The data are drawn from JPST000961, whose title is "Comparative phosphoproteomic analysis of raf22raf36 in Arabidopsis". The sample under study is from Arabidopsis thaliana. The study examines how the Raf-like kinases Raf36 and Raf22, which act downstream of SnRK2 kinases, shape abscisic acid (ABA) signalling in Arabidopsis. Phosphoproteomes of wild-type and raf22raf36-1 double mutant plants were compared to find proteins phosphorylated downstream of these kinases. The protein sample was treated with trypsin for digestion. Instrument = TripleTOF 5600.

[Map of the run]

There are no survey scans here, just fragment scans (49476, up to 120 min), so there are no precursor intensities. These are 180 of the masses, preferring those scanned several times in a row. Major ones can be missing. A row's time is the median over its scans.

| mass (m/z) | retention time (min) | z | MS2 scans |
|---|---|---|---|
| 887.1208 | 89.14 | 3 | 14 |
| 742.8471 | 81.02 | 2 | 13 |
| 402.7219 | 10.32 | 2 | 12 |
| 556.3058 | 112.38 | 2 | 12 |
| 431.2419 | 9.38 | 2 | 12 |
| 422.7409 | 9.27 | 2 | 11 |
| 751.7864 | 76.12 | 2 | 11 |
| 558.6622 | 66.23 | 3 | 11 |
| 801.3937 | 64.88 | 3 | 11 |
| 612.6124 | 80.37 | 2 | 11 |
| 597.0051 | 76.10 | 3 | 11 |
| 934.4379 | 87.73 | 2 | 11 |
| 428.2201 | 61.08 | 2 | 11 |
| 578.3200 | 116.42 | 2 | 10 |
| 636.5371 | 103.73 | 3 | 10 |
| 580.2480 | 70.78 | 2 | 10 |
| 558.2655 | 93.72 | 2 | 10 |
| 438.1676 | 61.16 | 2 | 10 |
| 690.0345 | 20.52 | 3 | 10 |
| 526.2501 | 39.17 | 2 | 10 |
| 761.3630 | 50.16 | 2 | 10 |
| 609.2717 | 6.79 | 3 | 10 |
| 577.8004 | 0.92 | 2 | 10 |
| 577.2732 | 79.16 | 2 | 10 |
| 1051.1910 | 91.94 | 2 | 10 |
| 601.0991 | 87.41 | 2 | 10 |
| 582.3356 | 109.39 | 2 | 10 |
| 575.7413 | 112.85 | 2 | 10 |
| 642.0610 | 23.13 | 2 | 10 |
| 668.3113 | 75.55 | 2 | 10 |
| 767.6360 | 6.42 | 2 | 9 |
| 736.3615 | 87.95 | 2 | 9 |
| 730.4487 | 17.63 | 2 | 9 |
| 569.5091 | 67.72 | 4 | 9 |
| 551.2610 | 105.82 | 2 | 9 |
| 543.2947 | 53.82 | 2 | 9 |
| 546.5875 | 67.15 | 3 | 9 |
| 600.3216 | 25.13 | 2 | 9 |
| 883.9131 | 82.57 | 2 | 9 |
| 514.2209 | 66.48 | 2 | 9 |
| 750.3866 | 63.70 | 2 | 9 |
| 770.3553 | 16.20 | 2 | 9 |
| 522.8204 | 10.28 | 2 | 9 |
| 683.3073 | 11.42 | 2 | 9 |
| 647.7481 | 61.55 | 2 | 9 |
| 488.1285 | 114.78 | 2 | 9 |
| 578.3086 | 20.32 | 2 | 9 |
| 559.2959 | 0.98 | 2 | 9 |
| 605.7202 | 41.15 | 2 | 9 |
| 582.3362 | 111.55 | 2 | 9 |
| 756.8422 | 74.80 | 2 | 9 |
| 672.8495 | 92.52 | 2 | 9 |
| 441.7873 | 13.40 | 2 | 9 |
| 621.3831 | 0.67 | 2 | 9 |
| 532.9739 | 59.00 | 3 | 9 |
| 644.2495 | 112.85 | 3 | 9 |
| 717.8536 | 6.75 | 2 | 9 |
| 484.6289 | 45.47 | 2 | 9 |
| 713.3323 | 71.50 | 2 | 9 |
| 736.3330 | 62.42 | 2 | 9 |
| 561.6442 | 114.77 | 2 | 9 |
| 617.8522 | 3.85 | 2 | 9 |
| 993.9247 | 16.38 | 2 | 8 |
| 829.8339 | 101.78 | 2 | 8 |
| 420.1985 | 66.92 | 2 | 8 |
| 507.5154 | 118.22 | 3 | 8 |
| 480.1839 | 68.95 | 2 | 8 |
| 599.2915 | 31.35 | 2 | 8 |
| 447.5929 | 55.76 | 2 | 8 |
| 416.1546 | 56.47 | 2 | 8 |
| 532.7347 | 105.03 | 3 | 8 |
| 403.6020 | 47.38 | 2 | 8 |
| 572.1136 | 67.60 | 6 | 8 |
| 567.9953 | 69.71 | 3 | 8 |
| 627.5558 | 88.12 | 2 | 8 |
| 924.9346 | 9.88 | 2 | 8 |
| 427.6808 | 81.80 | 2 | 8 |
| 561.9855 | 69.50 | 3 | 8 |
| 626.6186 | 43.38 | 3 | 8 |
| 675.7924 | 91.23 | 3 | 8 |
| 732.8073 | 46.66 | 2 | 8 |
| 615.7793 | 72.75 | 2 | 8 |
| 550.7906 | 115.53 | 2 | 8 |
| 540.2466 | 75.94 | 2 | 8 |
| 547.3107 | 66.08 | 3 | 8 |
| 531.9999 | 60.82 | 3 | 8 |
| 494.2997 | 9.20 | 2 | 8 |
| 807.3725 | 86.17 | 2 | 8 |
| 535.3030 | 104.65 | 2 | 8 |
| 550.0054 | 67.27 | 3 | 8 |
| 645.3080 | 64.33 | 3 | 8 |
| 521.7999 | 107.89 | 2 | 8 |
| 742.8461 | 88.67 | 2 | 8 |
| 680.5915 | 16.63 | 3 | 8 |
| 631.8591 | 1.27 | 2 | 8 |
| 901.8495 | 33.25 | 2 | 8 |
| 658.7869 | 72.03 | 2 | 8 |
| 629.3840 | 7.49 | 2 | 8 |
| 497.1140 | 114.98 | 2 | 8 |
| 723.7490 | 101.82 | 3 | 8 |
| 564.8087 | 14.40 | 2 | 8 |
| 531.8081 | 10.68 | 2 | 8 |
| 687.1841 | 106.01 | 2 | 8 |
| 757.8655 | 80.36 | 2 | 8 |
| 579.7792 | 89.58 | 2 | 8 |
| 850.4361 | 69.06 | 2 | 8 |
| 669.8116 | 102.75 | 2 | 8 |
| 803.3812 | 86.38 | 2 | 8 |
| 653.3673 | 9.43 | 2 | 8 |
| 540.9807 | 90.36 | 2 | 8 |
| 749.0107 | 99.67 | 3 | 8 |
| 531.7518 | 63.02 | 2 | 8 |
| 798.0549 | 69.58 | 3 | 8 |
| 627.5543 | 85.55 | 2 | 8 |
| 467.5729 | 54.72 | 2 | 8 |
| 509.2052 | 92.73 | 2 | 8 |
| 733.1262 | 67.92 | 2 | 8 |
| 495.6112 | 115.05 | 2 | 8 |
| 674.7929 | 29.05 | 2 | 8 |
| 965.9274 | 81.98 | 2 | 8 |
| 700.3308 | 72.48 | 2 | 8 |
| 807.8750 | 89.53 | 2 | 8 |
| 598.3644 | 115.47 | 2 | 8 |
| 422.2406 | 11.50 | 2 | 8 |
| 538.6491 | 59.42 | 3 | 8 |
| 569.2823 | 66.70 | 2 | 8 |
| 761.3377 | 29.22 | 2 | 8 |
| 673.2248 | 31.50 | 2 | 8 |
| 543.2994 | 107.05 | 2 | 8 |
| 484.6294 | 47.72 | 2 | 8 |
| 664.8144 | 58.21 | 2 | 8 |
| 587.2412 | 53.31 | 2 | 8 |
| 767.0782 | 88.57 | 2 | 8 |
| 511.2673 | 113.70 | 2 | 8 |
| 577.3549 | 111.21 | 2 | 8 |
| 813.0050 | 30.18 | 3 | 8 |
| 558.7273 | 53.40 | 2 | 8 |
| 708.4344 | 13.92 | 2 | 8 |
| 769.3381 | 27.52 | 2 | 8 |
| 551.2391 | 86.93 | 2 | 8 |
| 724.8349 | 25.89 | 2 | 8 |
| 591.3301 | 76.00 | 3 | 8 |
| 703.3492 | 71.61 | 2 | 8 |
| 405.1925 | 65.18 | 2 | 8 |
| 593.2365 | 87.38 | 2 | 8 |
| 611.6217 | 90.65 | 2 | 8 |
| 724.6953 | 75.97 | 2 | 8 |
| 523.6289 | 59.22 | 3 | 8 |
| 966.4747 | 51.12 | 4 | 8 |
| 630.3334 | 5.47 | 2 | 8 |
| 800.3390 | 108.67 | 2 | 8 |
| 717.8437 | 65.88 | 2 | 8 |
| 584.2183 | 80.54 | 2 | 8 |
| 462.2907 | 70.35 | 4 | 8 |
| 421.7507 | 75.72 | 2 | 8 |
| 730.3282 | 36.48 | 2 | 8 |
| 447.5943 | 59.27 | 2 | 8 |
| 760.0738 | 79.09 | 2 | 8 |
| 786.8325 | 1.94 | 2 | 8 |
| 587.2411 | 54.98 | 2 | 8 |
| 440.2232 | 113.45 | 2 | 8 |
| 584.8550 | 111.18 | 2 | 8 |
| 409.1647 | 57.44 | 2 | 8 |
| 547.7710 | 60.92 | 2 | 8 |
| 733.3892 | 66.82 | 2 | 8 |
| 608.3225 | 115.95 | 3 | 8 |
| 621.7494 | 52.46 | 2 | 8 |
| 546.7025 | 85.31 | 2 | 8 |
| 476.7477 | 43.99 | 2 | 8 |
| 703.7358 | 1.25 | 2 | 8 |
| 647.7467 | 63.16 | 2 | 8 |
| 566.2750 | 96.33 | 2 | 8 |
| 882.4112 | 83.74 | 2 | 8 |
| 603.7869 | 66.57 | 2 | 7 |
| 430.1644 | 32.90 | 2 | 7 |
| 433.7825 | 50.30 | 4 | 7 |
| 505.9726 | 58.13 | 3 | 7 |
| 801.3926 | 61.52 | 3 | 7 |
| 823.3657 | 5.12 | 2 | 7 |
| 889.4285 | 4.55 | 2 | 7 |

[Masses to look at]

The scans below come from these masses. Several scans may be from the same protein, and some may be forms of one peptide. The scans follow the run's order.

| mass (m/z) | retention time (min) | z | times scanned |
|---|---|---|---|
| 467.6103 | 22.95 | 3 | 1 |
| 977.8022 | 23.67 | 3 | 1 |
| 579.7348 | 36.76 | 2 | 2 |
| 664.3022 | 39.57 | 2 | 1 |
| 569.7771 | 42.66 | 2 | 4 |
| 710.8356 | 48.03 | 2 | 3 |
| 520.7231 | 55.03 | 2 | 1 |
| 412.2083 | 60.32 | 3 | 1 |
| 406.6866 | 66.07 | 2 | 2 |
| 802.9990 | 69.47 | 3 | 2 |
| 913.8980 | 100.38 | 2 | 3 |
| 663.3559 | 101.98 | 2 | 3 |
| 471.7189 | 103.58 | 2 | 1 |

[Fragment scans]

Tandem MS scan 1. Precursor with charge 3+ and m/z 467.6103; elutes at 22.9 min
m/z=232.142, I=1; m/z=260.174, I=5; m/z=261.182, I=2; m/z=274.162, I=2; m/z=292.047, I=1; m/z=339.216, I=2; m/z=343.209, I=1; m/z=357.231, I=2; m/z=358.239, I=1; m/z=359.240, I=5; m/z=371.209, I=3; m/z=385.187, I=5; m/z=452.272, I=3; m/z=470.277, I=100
Best match: no reliable match

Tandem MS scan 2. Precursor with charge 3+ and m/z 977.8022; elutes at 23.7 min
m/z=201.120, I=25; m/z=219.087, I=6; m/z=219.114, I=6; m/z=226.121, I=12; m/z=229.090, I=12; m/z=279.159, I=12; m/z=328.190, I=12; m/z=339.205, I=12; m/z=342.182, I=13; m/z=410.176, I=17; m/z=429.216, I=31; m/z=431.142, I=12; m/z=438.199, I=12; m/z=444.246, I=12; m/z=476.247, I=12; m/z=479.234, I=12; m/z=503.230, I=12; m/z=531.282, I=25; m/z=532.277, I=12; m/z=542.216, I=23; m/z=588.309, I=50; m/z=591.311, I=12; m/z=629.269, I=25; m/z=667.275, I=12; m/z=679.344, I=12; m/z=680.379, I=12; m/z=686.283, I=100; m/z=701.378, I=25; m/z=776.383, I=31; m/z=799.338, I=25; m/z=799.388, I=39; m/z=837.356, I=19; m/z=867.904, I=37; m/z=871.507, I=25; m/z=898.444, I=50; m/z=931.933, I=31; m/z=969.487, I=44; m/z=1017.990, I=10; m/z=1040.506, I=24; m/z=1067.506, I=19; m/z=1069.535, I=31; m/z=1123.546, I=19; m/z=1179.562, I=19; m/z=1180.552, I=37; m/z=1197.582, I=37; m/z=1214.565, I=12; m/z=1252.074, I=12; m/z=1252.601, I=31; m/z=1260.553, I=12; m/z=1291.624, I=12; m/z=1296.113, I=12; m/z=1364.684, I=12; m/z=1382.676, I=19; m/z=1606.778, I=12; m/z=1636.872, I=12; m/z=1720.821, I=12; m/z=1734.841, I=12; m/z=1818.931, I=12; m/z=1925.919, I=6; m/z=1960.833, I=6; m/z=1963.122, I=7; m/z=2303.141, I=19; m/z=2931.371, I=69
Best match: NNLSPSASQGIGAPSPYSYAAVLGSSLS[Phospho]R
Est. probability: 50%
Other candidates: NNLSPSASQGIGAPSPYSYAAVLGSS[Phospho]LSR 20%; NNLSPSASQGIGAPSPYSYAAVLGS[Phospho]SLSR 15%
Peak assignments (first sequence):
* 226.121 = internal GAP
* 229.090 = b2
* 339.205 = internal IGAP
* 342.182 = b3
* 429.216 = b4
* 531.282 = y5-H3PO4
* 588.309 = y6-H3PO4
* 629.269 = y5
* 686.283 = y6
* 867.904 = y16^2
* 871.507 = y9-H3PO4
* 898.444 = y8
* 931.933 = y18^2
* 969.487 = y9
* 1040.506 = y10
* 1069.535 = b11
* 1179.562 = b13-H2O
* 1180.552 = b13-NH3
* 1197.582 = b13
* 1252.074 = y25^2
* 1734.841 = y16
* 2303.141 = b24

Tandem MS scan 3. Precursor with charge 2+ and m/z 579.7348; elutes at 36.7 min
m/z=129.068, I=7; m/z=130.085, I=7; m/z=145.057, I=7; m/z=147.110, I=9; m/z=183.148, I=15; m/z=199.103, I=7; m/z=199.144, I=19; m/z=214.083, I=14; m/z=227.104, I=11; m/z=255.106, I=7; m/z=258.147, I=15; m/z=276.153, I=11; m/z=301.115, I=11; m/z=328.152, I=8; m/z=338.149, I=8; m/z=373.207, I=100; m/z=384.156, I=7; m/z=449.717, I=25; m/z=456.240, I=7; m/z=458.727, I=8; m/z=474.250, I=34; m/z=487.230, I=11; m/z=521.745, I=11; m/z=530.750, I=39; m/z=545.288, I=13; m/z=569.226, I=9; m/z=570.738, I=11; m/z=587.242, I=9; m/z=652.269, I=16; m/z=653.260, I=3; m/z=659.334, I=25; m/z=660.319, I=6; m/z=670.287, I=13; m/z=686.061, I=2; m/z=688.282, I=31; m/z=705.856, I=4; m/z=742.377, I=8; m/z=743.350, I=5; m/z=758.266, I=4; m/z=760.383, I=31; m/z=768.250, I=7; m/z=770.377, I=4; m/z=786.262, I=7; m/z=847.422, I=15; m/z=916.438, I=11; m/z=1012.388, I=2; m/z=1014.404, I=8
Best match: SGS[Phospho]STNATPEK
Est. probability: 95%
Other candidates: nothing close
Peak assignments:
* 130.085 = y1-NH3
* 147.110 = y1
* 214.083 = b3-H3PO4
* 258.147 = y2-H2O
* 276.153 = y2
* 301.115 = b4-H3PO4
* 373.207 = y3
* 456.240 = y4-H2O
* 458.727 = y9-H3PO4^2
* 474.250 = y4
* 487.230 = y10-H3PO4^2
* 530.750 = parent-H3PO4^2
* 545.288 = y5
* 570.738 = parent-H2O^2
* 587.242 = b7-H3PO4
* 659.334 = y6
* 688.282 = b8-H3PO4
* 742.377 = y7-H2O
* 743.350 = y7-NH3
* 758.266 = a8
* 760.383 = y7
* 768.250 = b8-H2O
* 786.262 = b8
* 847.422 = y8
* 916.438 = y9-H3PO4
* 1014.404 = y9

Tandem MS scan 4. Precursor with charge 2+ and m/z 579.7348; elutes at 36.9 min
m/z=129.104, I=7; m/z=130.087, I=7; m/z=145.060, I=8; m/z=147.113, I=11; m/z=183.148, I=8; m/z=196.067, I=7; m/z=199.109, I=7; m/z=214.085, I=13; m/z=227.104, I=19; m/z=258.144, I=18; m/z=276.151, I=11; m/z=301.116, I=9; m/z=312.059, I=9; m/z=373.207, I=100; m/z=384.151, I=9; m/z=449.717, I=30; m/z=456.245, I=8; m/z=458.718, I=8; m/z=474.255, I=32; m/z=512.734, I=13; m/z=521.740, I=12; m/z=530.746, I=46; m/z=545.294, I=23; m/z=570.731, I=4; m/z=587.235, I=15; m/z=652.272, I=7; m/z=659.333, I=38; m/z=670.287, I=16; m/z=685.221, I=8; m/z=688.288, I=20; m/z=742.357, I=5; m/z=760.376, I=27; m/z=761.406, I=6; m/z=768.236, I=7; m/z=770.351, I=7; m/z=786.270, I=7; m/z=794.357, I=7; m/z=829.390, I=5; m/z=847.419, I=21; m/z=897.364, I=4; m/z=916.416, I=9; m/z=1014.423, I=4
The same precursor as scan 3 and at about the same time. Shared peaks include that scan's y2, y3, y4, y5, y6, y7, y8 and y9.
Best match: SGS[Phospho]STNATPEK
Est. probability: 95%
Other candidates: nothing close
Peak assignments:
* 129.104 = y1-H2O
* 130.087 = y1-NH3
* 145.060 = b2
* 147.113 = y1
* 199.109 = internal TP
* 214.085 = b3-H3PO4
* 227.104 = internal PE
* 258.144 = y2-H2O
* 276.151 = y2
* 301.116 = b4-H3PO4
* 312.059 = b3
* 373.207 = y3
* 456.245 = y4-H2O
* 458.718 = y9-H3PO4^2
* 474.255 = y4
* 530.746 = parent-H3PO4^2
* 545.294 = y5
* 570.731 = parent-H2O^2
* 587.235 = b7-H3PO4
* 659.333 = y6
* 685.221 = b7
* 688.288 = b8-H3PO4
* 760.376 = y7
* 786.270 = b8
* 829.390 = y8-H2O
* 847.419 = y8
* 1014.423 = y9

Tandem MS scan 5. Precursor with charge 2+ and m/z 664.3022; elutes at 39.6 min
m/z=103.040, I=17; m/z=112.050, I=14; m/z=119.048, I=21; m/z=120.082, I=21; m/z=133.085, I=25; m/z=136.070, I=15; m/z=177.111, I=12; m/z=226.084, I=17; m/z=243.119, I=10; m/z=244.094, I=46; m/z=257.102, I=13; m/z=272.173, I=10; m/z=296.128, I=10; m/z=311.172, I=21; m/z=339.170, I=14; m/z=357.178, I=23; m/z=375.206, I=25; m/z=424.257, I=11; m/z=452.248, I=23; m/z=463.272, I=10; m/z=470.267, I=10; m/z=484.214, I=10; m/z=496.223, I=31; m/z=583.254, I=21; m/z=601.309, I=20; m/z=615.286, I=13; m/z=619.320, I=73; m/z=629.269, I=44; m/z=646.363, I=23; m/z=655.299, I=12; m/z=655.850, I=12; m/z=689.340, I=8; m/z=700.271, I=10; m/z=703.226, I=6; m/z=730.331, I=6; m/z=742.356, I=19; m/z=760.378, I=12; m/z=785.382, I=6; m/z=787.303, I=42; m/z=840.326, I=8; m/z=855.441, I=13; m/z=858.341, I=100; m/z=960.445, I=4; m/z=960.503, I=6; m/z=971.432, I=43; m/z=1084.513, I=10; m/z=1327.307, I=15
Best match: ENIIASASS[Phospho]PMK
Est. probability: 80%
Other candidates: ENIIASAS[Phospho]SPMK 15%
Peak assignments (first sequence):
* 226.084 = b2-H2O
* 244.094 = b2
* 339.170 = b3-H2O
* 357.178 = b3
* 375.206 = y3
* 452.248 = b4-H2O
* 470.267 = b4
* 655.299 = parent-H2O^2
* 689.340 = y7-H3PO4
* 700.271 = y6
* 760.378 = y8-H3PO4
* 787.303 = y7
* 840.326 = y8-H2O
* 858.341 = y8
* 971.432 = y9
* 1084.513 = y10

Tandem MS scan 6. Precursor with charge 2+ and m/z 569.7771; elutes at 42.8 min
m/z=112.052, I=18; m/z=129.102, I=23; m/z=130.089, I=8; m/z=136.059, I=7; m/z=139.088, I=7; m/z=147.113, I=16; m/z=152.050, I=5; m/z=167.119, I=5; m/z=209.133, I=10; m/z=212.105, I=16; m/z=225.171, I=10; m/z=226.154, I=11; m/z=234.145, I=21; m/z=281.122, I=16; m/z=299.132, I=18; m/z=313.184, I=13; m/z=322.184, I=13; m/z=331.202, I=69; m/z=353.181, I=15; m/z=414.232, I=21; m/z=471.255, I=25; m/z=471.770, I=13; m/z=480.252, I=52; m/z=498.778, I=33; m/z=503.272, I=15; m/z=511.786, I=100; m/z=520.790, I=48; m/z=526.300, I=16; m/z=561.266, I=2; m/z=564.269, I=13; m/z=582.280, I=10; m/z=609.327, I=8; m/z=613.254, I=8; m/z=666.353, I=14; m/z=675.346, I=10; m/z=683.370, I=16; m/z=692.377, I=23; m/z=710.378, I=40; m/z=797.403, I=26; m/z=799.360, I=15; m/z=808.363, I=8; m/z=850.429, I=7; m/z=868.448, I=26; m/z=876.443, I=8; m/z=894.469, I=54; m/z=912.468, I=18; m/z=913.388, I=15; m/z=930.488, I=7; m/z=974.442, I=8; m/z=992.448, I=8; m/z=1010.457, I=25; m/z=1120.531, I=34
Best match: KPNSVTT[Phospho]PSK
Est. probability: 90%
Other candidates: KPNSVT[Phospho]TPSK 5%
Peak assignments (first sequence):
* 129.102 = y1-H2O
* 147.113 = y1
* 212.105 = internal PN
* 226.154 = b2
* 234.145 = y2
* 281.122 = internal PNS-H2O
* 299.132 = internal PNS
* 313.184 = y3-H2O
* 322.184 = b3-H2O
* 331.202 = y3
* 414.232 = y4-H3PO4
* 520.790 = parent-H3PO4^2
* 526.300 = b5
* 561.266 = parent-NH3^2
* 609.327 = b6-H2O
* 613.254 = y5
* 710.378 = b7-H3PO4
* 799.360 = y7
* 808.363 = b7
* 894.469 = b9-H3PO4
* 912.468 = y9-H3PO4
* 913.388 = y8
* 974.442 = b9-H2O
* 992.448 = b9
* 1010.457 = y9

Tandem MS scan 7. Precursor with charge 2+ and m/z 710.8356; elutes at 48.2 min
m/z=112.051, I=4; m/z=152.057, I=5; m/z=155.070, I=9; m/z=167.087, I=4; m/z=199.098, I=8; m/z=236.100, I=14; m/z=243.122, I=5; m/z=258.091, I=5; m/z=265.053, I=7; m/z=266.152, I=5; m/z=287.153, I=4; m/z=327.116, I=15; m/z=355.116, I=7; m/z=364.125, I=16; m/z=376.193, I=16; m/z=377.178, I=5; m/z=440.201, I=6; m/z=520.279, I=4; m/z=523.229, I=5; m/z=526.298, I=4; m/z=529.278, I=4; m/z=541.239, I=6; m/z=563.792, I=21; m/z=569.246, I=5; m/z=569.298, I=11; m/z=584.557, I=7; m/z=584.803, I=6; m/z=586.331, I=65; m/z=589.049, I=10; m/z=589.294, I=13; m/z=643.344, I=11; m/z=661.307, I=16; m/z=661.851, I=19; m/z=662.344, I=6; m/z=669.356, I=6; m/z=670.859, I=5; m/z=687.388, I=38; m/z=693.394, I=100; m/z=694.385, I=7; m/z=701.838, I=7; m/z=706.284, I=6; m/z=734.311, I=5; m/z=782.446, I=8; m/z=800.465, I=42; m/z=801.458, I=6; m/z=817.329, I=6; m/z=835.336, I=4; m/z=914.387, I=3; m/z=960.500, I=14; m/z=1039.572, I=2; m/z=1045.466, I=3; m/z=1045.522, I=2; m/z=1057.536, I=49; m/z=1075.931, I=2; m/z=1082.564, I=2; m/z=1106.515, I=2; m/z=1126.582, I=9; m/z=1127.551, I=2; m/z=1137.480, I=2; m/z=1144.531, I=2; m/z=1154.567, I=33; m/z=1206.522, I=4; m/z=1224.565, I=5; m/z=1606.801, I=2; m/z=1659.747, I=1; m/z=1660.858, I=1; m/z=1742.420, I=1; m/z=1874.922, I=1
Best match: VPS[Phospho]PC[Carbamidomethyl]LTPIGSGR
Est. probability: 99%
Other candidates: nothing close
Peak assignments:
* 258.091 = internal PC[Carbamidomethyl]
* 266.152 = b3-H3PO4
* 364.125 = b3
* 376.193 = y4
* 520.279 = y10-H2O^2
* 523.229 = b5-H3PO4
* 529.278 = y10^2
* 563.792 = y11-H3PO4^2
* 569.298 = y6-NH3
* 586.331 = y6
* 661.307 = y12^2
* 661.851 = parent-H3PO4^2
* 669.356 = y7-H2O
* 687.388 = y7
* 701.838 = parent-H2O^2
* 782.446 = y8-H2O
* 800.465 = y8
* 817.329 = b7-H2O
* 835.336 = b7
* 914.387 = b8-H2O
* 960.500 = y9
* 1045.466 = b9
* 1057.536 = y10
* 1126.582 = y11-H3PO4
* 1206.522 = y11-H2O
* 1224.565 = y11

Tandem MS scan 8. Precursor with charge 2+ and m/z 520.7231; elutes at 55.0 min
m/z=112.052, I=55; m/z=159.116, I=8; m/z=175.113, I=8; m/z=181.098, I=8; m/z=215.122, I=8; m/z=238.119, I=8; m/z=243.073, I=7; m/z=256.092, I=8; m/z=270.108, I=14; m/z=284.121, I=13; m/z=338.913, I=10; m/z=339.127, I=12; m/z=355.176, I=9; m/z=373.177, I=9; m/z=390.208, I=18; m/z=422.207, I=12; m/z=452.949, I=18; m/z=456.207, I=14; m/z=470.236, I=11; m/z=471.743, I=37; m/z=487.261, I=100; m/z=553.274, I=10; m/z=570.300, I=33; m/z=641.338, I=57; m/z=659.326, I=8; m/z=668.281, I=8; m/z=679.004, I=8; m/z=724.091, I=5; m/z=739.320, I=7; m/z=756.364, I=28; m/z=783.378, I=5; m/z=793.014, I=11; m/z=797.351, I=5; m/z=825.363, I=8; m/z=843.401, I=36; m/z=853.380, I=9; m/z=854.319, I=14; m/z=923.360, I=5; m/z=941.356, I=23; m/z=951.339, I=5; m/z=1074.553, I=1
Best match: VSDAT[Phospho]PSAGR
Est. probability: 99%
Other candidates: nothing close
Peak assignments:
* 284.121 = b3-H2O
* 373.177 = b4
* 390.208 = y4
* 422.207 = y9-H3PO4^2
* 456.207 = b5-H3PO4
* 470.236 = y5-NH3
* 471.743 = parent-H3PO4^2
* 487.261 = y5
* 570.300 = y6-H3PO4
* 641.338 = y7-H3PO4
* 668.281 = y6
* 739.320 = y7
* 756.364 = y8-H3PO4
* 843.401 = y9-H3PO4
* 923.360 = y9-H2O
* 941.356 = y9

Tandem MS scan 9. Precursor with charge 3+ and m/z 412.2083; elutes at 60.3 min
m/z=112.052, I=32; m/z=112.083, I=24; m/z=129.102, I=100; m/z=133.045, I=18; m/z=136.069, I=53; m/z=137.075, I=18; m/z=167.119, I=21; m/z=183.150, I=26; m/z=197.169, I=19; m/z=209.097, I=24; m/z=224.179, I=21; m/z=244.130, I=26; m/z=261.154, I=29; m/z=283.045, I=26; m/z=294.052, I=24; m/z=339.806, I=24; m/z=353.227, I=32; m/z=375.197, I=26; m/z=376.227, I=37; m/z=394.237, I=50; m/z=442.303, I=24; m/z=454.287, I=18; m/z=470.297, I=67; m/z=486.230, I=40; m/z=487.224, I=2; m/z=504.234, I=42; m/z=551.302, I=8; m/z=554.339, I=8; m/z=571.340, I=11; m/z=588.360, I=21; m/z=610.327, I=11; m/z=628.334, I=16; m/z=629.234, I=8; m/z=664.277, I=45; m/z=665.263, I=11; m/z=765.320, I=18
Best match: KIEVTC[Carbamidomethyl]ENNK
Est. probability: 99%
Other candidates: nothing close
Peak assignments:
* 129.102 = y1-H2O
* 224.179 = b2-H2O
* 244.130 = y2-NH3
* 261.154 = y2
* 375.197 = y3
* 442.303 = a4
* 470.297 = b4
* 486.230 = y4-H2O
* 487.224 = y4-NH3
* 504.234 = y4
* 571.340 = b5
* 664.277 = y5
* 765.320 = y6

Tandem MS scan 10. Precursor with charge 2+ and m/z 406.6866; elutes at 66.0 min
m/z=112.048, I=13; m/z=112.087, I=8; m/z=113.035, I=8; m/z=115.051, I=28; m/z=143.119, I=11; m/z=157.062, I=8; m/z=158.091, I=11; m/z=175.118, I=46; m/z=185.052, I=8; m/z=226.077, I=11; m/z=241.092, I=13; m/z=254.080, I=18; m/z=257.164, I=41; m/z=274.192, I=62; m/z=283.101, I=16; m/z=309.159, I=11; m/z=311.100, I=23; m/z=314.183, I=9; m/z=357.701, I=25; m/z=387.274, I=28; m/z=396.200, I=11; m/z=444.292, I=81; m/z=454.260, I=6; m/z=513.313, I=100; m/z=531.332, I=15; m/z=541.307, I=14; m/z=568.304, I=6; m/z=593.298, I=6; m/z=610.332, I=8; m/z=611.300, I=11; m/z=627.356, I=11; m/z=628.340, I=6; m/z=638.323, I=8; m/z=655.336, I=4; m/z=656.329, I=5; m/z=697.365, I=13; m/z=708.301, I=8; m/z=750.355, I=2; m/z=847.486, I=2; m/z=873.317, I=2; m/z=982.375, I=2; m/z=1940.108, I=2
Best match: SNS[Phospho]GIVR
Est. probability: 95%
Other candidates: nothing close
Peak assignments:
* 112.087 = imm(R-NH3)
* 158.091 = y1-NH3
* 175.118 = y1
* 257.164 = y2-NH3
* 274.192 = y2
* 314.183 = y6-H3PO4^2
* 357.701 = parent-H3PO4^2
* 387.274 = y3
* 444.292 = y4
* 513.313 = y5-H3PO4
* 611.300 = y5
* 627.356 = y6-H3PO4
* 708.301 = y6-NH3

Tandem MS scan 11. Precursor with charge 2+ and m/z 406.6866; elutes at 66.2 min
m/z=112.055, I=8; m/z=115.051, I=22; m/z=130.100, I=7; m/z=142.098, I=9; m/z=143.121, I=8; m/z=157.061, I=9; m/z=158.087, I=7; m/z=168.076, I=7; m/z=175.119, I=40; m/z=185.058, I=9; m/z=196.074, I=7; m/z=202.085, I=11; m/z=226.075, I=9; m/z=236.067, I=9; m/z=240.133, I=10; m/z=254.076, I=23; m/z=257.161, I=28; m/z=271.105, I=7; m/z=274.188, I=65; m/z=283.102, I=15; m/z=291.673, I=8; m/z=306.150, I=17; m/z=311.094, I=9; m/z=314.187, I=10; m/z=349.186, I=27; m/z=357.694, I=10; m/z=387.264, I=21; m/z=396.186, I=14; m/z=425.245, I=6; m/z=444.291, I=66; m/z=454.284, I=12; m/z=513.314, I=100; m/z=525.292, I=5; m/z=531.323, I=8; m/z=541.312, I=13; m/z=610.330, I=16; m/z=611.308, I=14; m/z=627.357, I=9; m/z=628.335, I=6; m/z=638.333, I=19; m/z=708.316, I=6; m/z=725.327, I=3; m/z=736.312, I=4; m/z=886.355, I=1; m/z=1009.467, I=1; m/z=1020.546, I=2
The same precursor as scan 10 and at about the same time. Shared peaks include scan 10's y1, y2, y3 and y4.
Best match: SNS[Phospho]GIVR
Est. probability: 85%
Other candidates: S[Phospho]NSGIVR 10%
Peak assignments (first sequence):
* 175.119 = y1
* 185.058 = b2-NH3
* 202.085 = b2
* 257.161 = y2-NH3
* 271.105 = b3-H3PO4
* 274.188 = y2
* 306.150 = y5^2
* 314.187 = y6-H3PO4^2
* 357.694 = parent-H3PO4^2
* 387.264 = y3
* 444.291 = y4
* 513.314 = y5-H3PO4
* 627.357 = y6-H3PO4
* 708.316 = y6-NH3
* 725.327 = y6

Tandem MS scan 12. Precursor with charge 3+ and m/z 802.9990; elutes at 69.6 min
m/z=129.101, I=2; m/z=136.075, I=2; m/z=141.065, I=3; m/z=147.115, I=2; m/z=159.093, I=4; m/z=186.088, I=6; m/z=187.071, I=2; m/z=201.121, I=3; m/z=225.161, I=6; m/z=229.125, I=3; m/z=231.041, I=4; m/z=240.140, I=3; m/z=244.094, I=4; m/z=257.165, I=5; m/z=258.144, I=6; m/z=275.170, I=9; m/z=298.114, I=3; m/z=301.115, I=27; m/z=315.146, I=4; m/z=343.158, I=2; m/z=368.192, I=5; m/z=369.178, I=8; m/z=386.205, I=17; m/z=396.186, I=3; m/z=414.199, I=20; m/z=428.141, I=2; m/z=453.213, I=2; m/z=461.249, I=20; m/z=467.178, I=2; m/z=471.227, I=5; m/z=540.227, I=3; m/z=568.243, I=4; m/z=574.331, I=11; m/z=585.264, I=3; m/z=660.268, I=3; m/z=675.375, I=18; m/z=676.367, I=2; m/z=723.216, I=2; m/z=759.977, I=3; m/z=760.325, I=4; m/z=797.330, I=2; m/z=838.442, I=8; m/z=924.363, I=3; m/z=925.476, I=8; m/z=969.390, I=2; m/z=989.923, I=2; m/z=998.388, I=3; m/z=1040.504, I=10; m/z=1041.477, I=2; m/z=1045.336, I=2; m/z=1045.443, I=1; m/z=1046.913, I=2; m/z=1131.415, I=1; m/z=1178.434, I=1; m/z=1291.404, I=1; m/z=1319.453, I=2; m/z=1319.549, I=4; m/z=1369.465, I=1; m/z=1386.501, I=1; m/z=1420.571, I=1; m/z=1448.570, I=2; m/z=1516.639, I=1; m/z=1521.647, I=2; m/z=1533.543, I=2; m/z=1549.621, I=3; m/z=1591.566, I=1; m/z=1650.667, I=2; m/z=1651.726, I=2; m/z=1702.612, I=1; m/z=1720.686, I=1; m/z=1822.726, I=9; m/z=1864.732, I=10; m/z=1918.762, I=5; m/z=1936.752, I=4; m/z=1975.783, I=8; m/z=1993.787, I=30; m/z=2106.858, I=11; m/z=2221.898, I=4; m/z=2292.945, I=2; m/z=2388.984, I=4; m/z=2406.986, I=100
Best match: GGADLGNGDTTC[Glutathione]DSYTLWQK
Est. probability: 90%
Other candidates: nothing close
Peak assignments:
* 129.101 = y1-H2O
* 136.075 = imm(Y)
* 147.115 = y1
* 159.093 = imm(W)
* 186.088 = b3
* 187.071 = internal AD
* 244.094 = internal GAD
* 258.144 = y2-NH3
* 275.170 = y2
* 301.115 = b4
* 315.146 = internal WQ
* 386.205 = a5
* 396.186 = b5-H2O
* 414.199 = b5
* 453.213 = b6-H2O
* 461.249 = y3
* 467.178 = internal DSYT
* 471.227 = b6
* 568.243 = b7-NH3
* 574.331 = y4
* 585.264 = b7
* 675.375 = y5
* 797.330 = parent-NH3^3
* 838.442 = y6
* 925.476 = y7
* 1040.504 = y8
* 1045.443 = y16-NH3^2
* 1448.570 = y9
* 1549.621 = y10
* 1650.667 = y11
* 1822.726 = y13
* 1918.762 = y14-H2O
* 1936.752 = y14
* 1975.783 = y15-H2O
* 1993.787 = y15
* 2106.858 = y16
* 2221.898 = y17
* 2292.945 = y18
* 2406.986 = parent

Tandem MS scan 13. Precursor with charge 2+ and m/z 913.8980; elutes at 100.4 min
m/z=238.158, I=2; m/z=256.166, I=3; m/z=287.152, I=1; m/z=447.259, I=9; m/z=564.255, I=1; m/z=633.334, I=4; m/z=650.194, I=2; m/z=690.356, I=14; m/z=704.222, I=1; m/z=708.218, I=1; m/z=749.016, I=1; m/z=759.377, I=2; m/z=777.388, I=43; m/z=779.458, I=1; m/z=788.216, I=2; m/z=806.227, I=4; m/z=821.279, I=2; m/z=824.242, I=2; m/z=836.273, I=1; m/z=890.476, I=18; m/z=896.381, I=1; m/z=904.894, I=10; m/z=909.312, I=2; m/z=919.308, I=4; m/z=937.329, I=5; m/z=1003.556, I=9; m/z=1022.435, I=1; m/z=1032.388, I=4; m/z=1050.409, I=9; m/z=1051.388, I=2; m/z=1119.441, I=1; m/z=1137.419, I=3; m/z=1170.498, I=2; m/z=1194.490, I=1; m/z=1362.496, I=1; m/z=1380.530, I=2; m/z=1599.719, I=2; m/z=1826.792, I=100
Best match: FTWEYSRS[Phospho]GHYSVK
Est. probability: 40%
Other candidates: FTWEYS[Phospho]RSGHYSVK 25%; FTWEY[Phospho]SRSGHYSVK 20%
Peak assignments (first sequence):
* 564.255 = b4
* 633.334 = y5
* 690.356 = y6
* 759.377 = y7-H3PO4
* 904.894 = parent-H2O^2
* 1119.441 = b8-H2O
* 1137.419 = b8
* 1826.792 = parent

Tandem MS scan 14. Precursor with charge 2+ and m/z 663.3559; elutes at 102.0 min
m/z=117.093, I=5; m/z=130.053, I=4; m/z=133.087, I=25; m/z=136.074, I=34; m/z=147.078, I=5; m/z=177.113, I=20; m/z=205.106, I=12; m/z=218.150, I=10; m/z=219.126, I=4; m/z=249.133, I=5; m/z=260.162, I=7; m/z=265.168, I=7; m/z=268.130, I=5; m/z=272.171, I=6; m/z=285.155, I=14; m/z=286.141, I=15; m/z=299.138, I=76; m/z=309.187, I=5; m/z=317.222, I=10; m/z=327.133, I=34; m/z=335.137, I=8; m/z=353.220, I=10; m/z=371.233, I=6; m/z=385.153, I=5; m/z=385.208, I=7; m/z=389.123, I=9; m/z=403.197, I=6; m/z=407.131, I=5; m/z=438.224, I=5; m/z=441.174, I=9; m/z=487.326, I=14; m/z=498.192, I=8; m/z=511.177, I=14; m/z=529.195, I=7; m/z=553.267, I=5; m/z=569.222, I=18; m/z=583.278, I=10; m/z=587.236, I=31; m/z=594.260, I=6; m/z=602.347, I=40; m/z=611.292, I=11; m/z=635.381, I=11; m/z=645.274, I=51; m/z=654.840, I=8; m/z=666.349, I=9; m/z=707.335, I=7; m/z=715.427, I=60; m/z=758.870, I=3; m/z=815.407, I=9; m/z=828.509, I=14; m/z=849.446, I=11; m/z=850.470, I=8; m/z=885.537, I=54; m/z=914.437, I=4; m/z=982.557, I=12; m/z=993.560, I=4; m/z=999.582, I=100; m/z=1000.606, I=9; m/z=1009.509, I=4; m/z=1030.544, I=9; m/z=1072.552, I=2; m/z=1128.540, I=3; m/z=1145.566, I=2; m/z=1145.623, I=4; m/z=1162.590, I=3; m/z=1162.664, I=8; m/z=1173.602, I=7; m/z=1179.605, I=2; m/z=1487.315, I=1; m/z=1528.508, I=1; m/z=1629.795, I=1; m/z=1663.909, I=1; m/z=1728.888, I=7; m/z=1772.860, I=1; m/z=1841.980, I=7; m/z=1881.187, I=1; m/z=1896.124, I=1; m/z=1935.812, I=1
Best match: YYNGLIDGLVAK
Est. probability: 99%
Other candidates: nothing close
Peak assignments:
* 136.074 = imm(Y)
* 218.150 = y2
* 285.155 = internal NGL
* 286.141 = internal IDG
* 299.138 = a2
* 317.222 = y3
* 327.133 = b2
* 335.137 = internal YNG
* 385.208 = internal DGLV
* 441.174 = b3
* 487.326 = y5
* 498.192 = b4
* 594.260 = b5-NH3
* 602.347 = y6
* 611.292 = b5
* 654.840 = parent-NH3^2
* 707.335 = b6-NH3
* 715.427 = y7
* 828.509 = y8
* 885.537 = y9
* 982.557 = y10-NH3
* 999.582 = y10
* 1009.509 = b9
* 1145.623 = y11-NH3
* 1162.590 = b11-NH3
* 1162.664 = y11
* 1179.605 = b11

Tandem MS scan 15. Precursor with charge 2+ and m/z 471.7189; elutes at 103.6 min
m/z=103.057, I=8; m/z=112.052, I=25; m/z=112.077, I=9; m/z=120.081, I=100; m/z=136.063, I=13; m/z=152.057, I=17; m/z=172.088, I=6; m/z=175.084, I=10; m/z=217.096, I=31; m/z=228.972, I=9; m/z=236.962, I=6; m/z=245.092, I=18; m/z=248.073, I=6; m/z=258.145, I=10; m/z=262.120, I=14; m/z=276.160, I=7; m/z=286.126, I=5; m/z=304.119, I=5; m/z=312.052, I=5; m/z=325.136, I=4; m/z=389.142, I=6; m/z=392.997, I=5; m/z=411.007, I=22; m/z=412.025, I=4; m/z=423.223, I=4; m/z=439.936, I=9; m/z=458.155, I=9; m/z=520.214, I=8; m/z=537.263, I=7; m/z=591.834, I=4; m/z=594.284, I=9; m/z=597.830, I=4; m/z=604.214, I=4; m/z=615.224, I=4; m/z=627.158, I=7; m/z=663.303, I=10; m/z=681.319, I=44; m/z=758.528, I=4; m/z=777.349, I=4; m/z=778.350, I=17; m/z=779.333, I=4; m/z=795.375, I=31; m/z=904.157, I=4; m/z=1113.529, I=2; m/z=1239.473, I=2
Best match: FNSGNFEK
Est. probability: 99%
Other candidates: nothing close
Peak assignments:
* 120.081 = imm(F)
* 245.092 = b2-NH3
* 258.145 = y2-H2O
* 262.120 = b2
* 276.160 = y2
* 389.142 = b4-NH3
* 423.223 = y3
* 520.214 = b5
* 537.263 = y4
* 594.284 = y5
* 663.303 = y6-H2O
* 681.319 = y6
* 777.349 = y7-H2O
* 778.350 = y7-NH3
* 795.375 = y7

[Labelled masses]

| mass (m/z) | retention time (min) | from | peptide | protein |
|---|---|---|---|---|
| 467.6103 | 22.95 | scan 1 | unlabelled | - |
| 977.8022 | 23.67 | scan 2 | NNLSPSASQGIGAPSPYSYAAVLGSSLS[Phospho]R (site uncertain) | APUM1 (or a close relative) |
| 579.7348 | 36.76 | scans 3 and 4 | SGS[Phospho]STNATPEK | FPP6 |
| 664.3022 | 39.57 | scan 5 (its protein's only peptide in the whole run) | ENIIASASS[Phospho]PMK (site uncertain) | UBA2 (rests on one peptide) |
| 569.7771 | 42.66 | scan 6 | KPNSVTT[Phospho]PSK (site uncertain) | RRM domain-containing protein (A0A5S9Y9L8) |
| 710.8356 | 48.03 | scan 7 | VPS[Phospho]PC[Carbamidomethyl]LTPIGSGR | APUM1 (or a close relative) |
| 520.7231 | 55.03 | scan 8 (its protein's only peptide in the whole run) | VSDAT[Phospho]PSAGR | hypothetical protein (A0A654GF01) (rests on one peptide) |
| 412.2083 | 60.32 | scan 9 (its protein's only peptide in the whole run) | KIEVTC[Carbamidomethyl]ENNK | CLC2 (rests on one peptide) |
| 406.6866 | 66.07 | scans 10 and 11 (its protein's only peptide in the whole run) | SNS[Phospho]GIVR | Zinc finger PHD-type domain-containing protein (A0A5S9XA63) (or a close relative) (rests on one peptide) |
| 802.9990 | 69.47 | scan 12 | GGADLGNGDTTC[Glutathione]DSYTLWQK | TGG1 |
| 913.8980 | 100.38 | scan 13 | FTWEYSRS[Phospho]GHYSVK (site uncertain) | Putative non-LTR retroelement reverse transcriptase (O22148) |
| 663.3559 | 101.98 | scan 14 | YYNGLIDGLVAK | TGG1 |
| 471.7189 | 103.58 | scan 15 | FNSGNFEK | TGG1 |

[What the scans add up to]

- Scans 2 and 7: 2 peptides of Pumilio homolog 1 (APUM1, Q9ZW07). These scans cover residues 230-258 and 270-282 of its 968 residues. Each could also come from a close relative.
- Scans 12, 14 and 15: 3 peptides of Myrosinase 1 (TGG1, P37702). These scans cover residues 38-45, 80-99 and 138-149 of its 541 residues.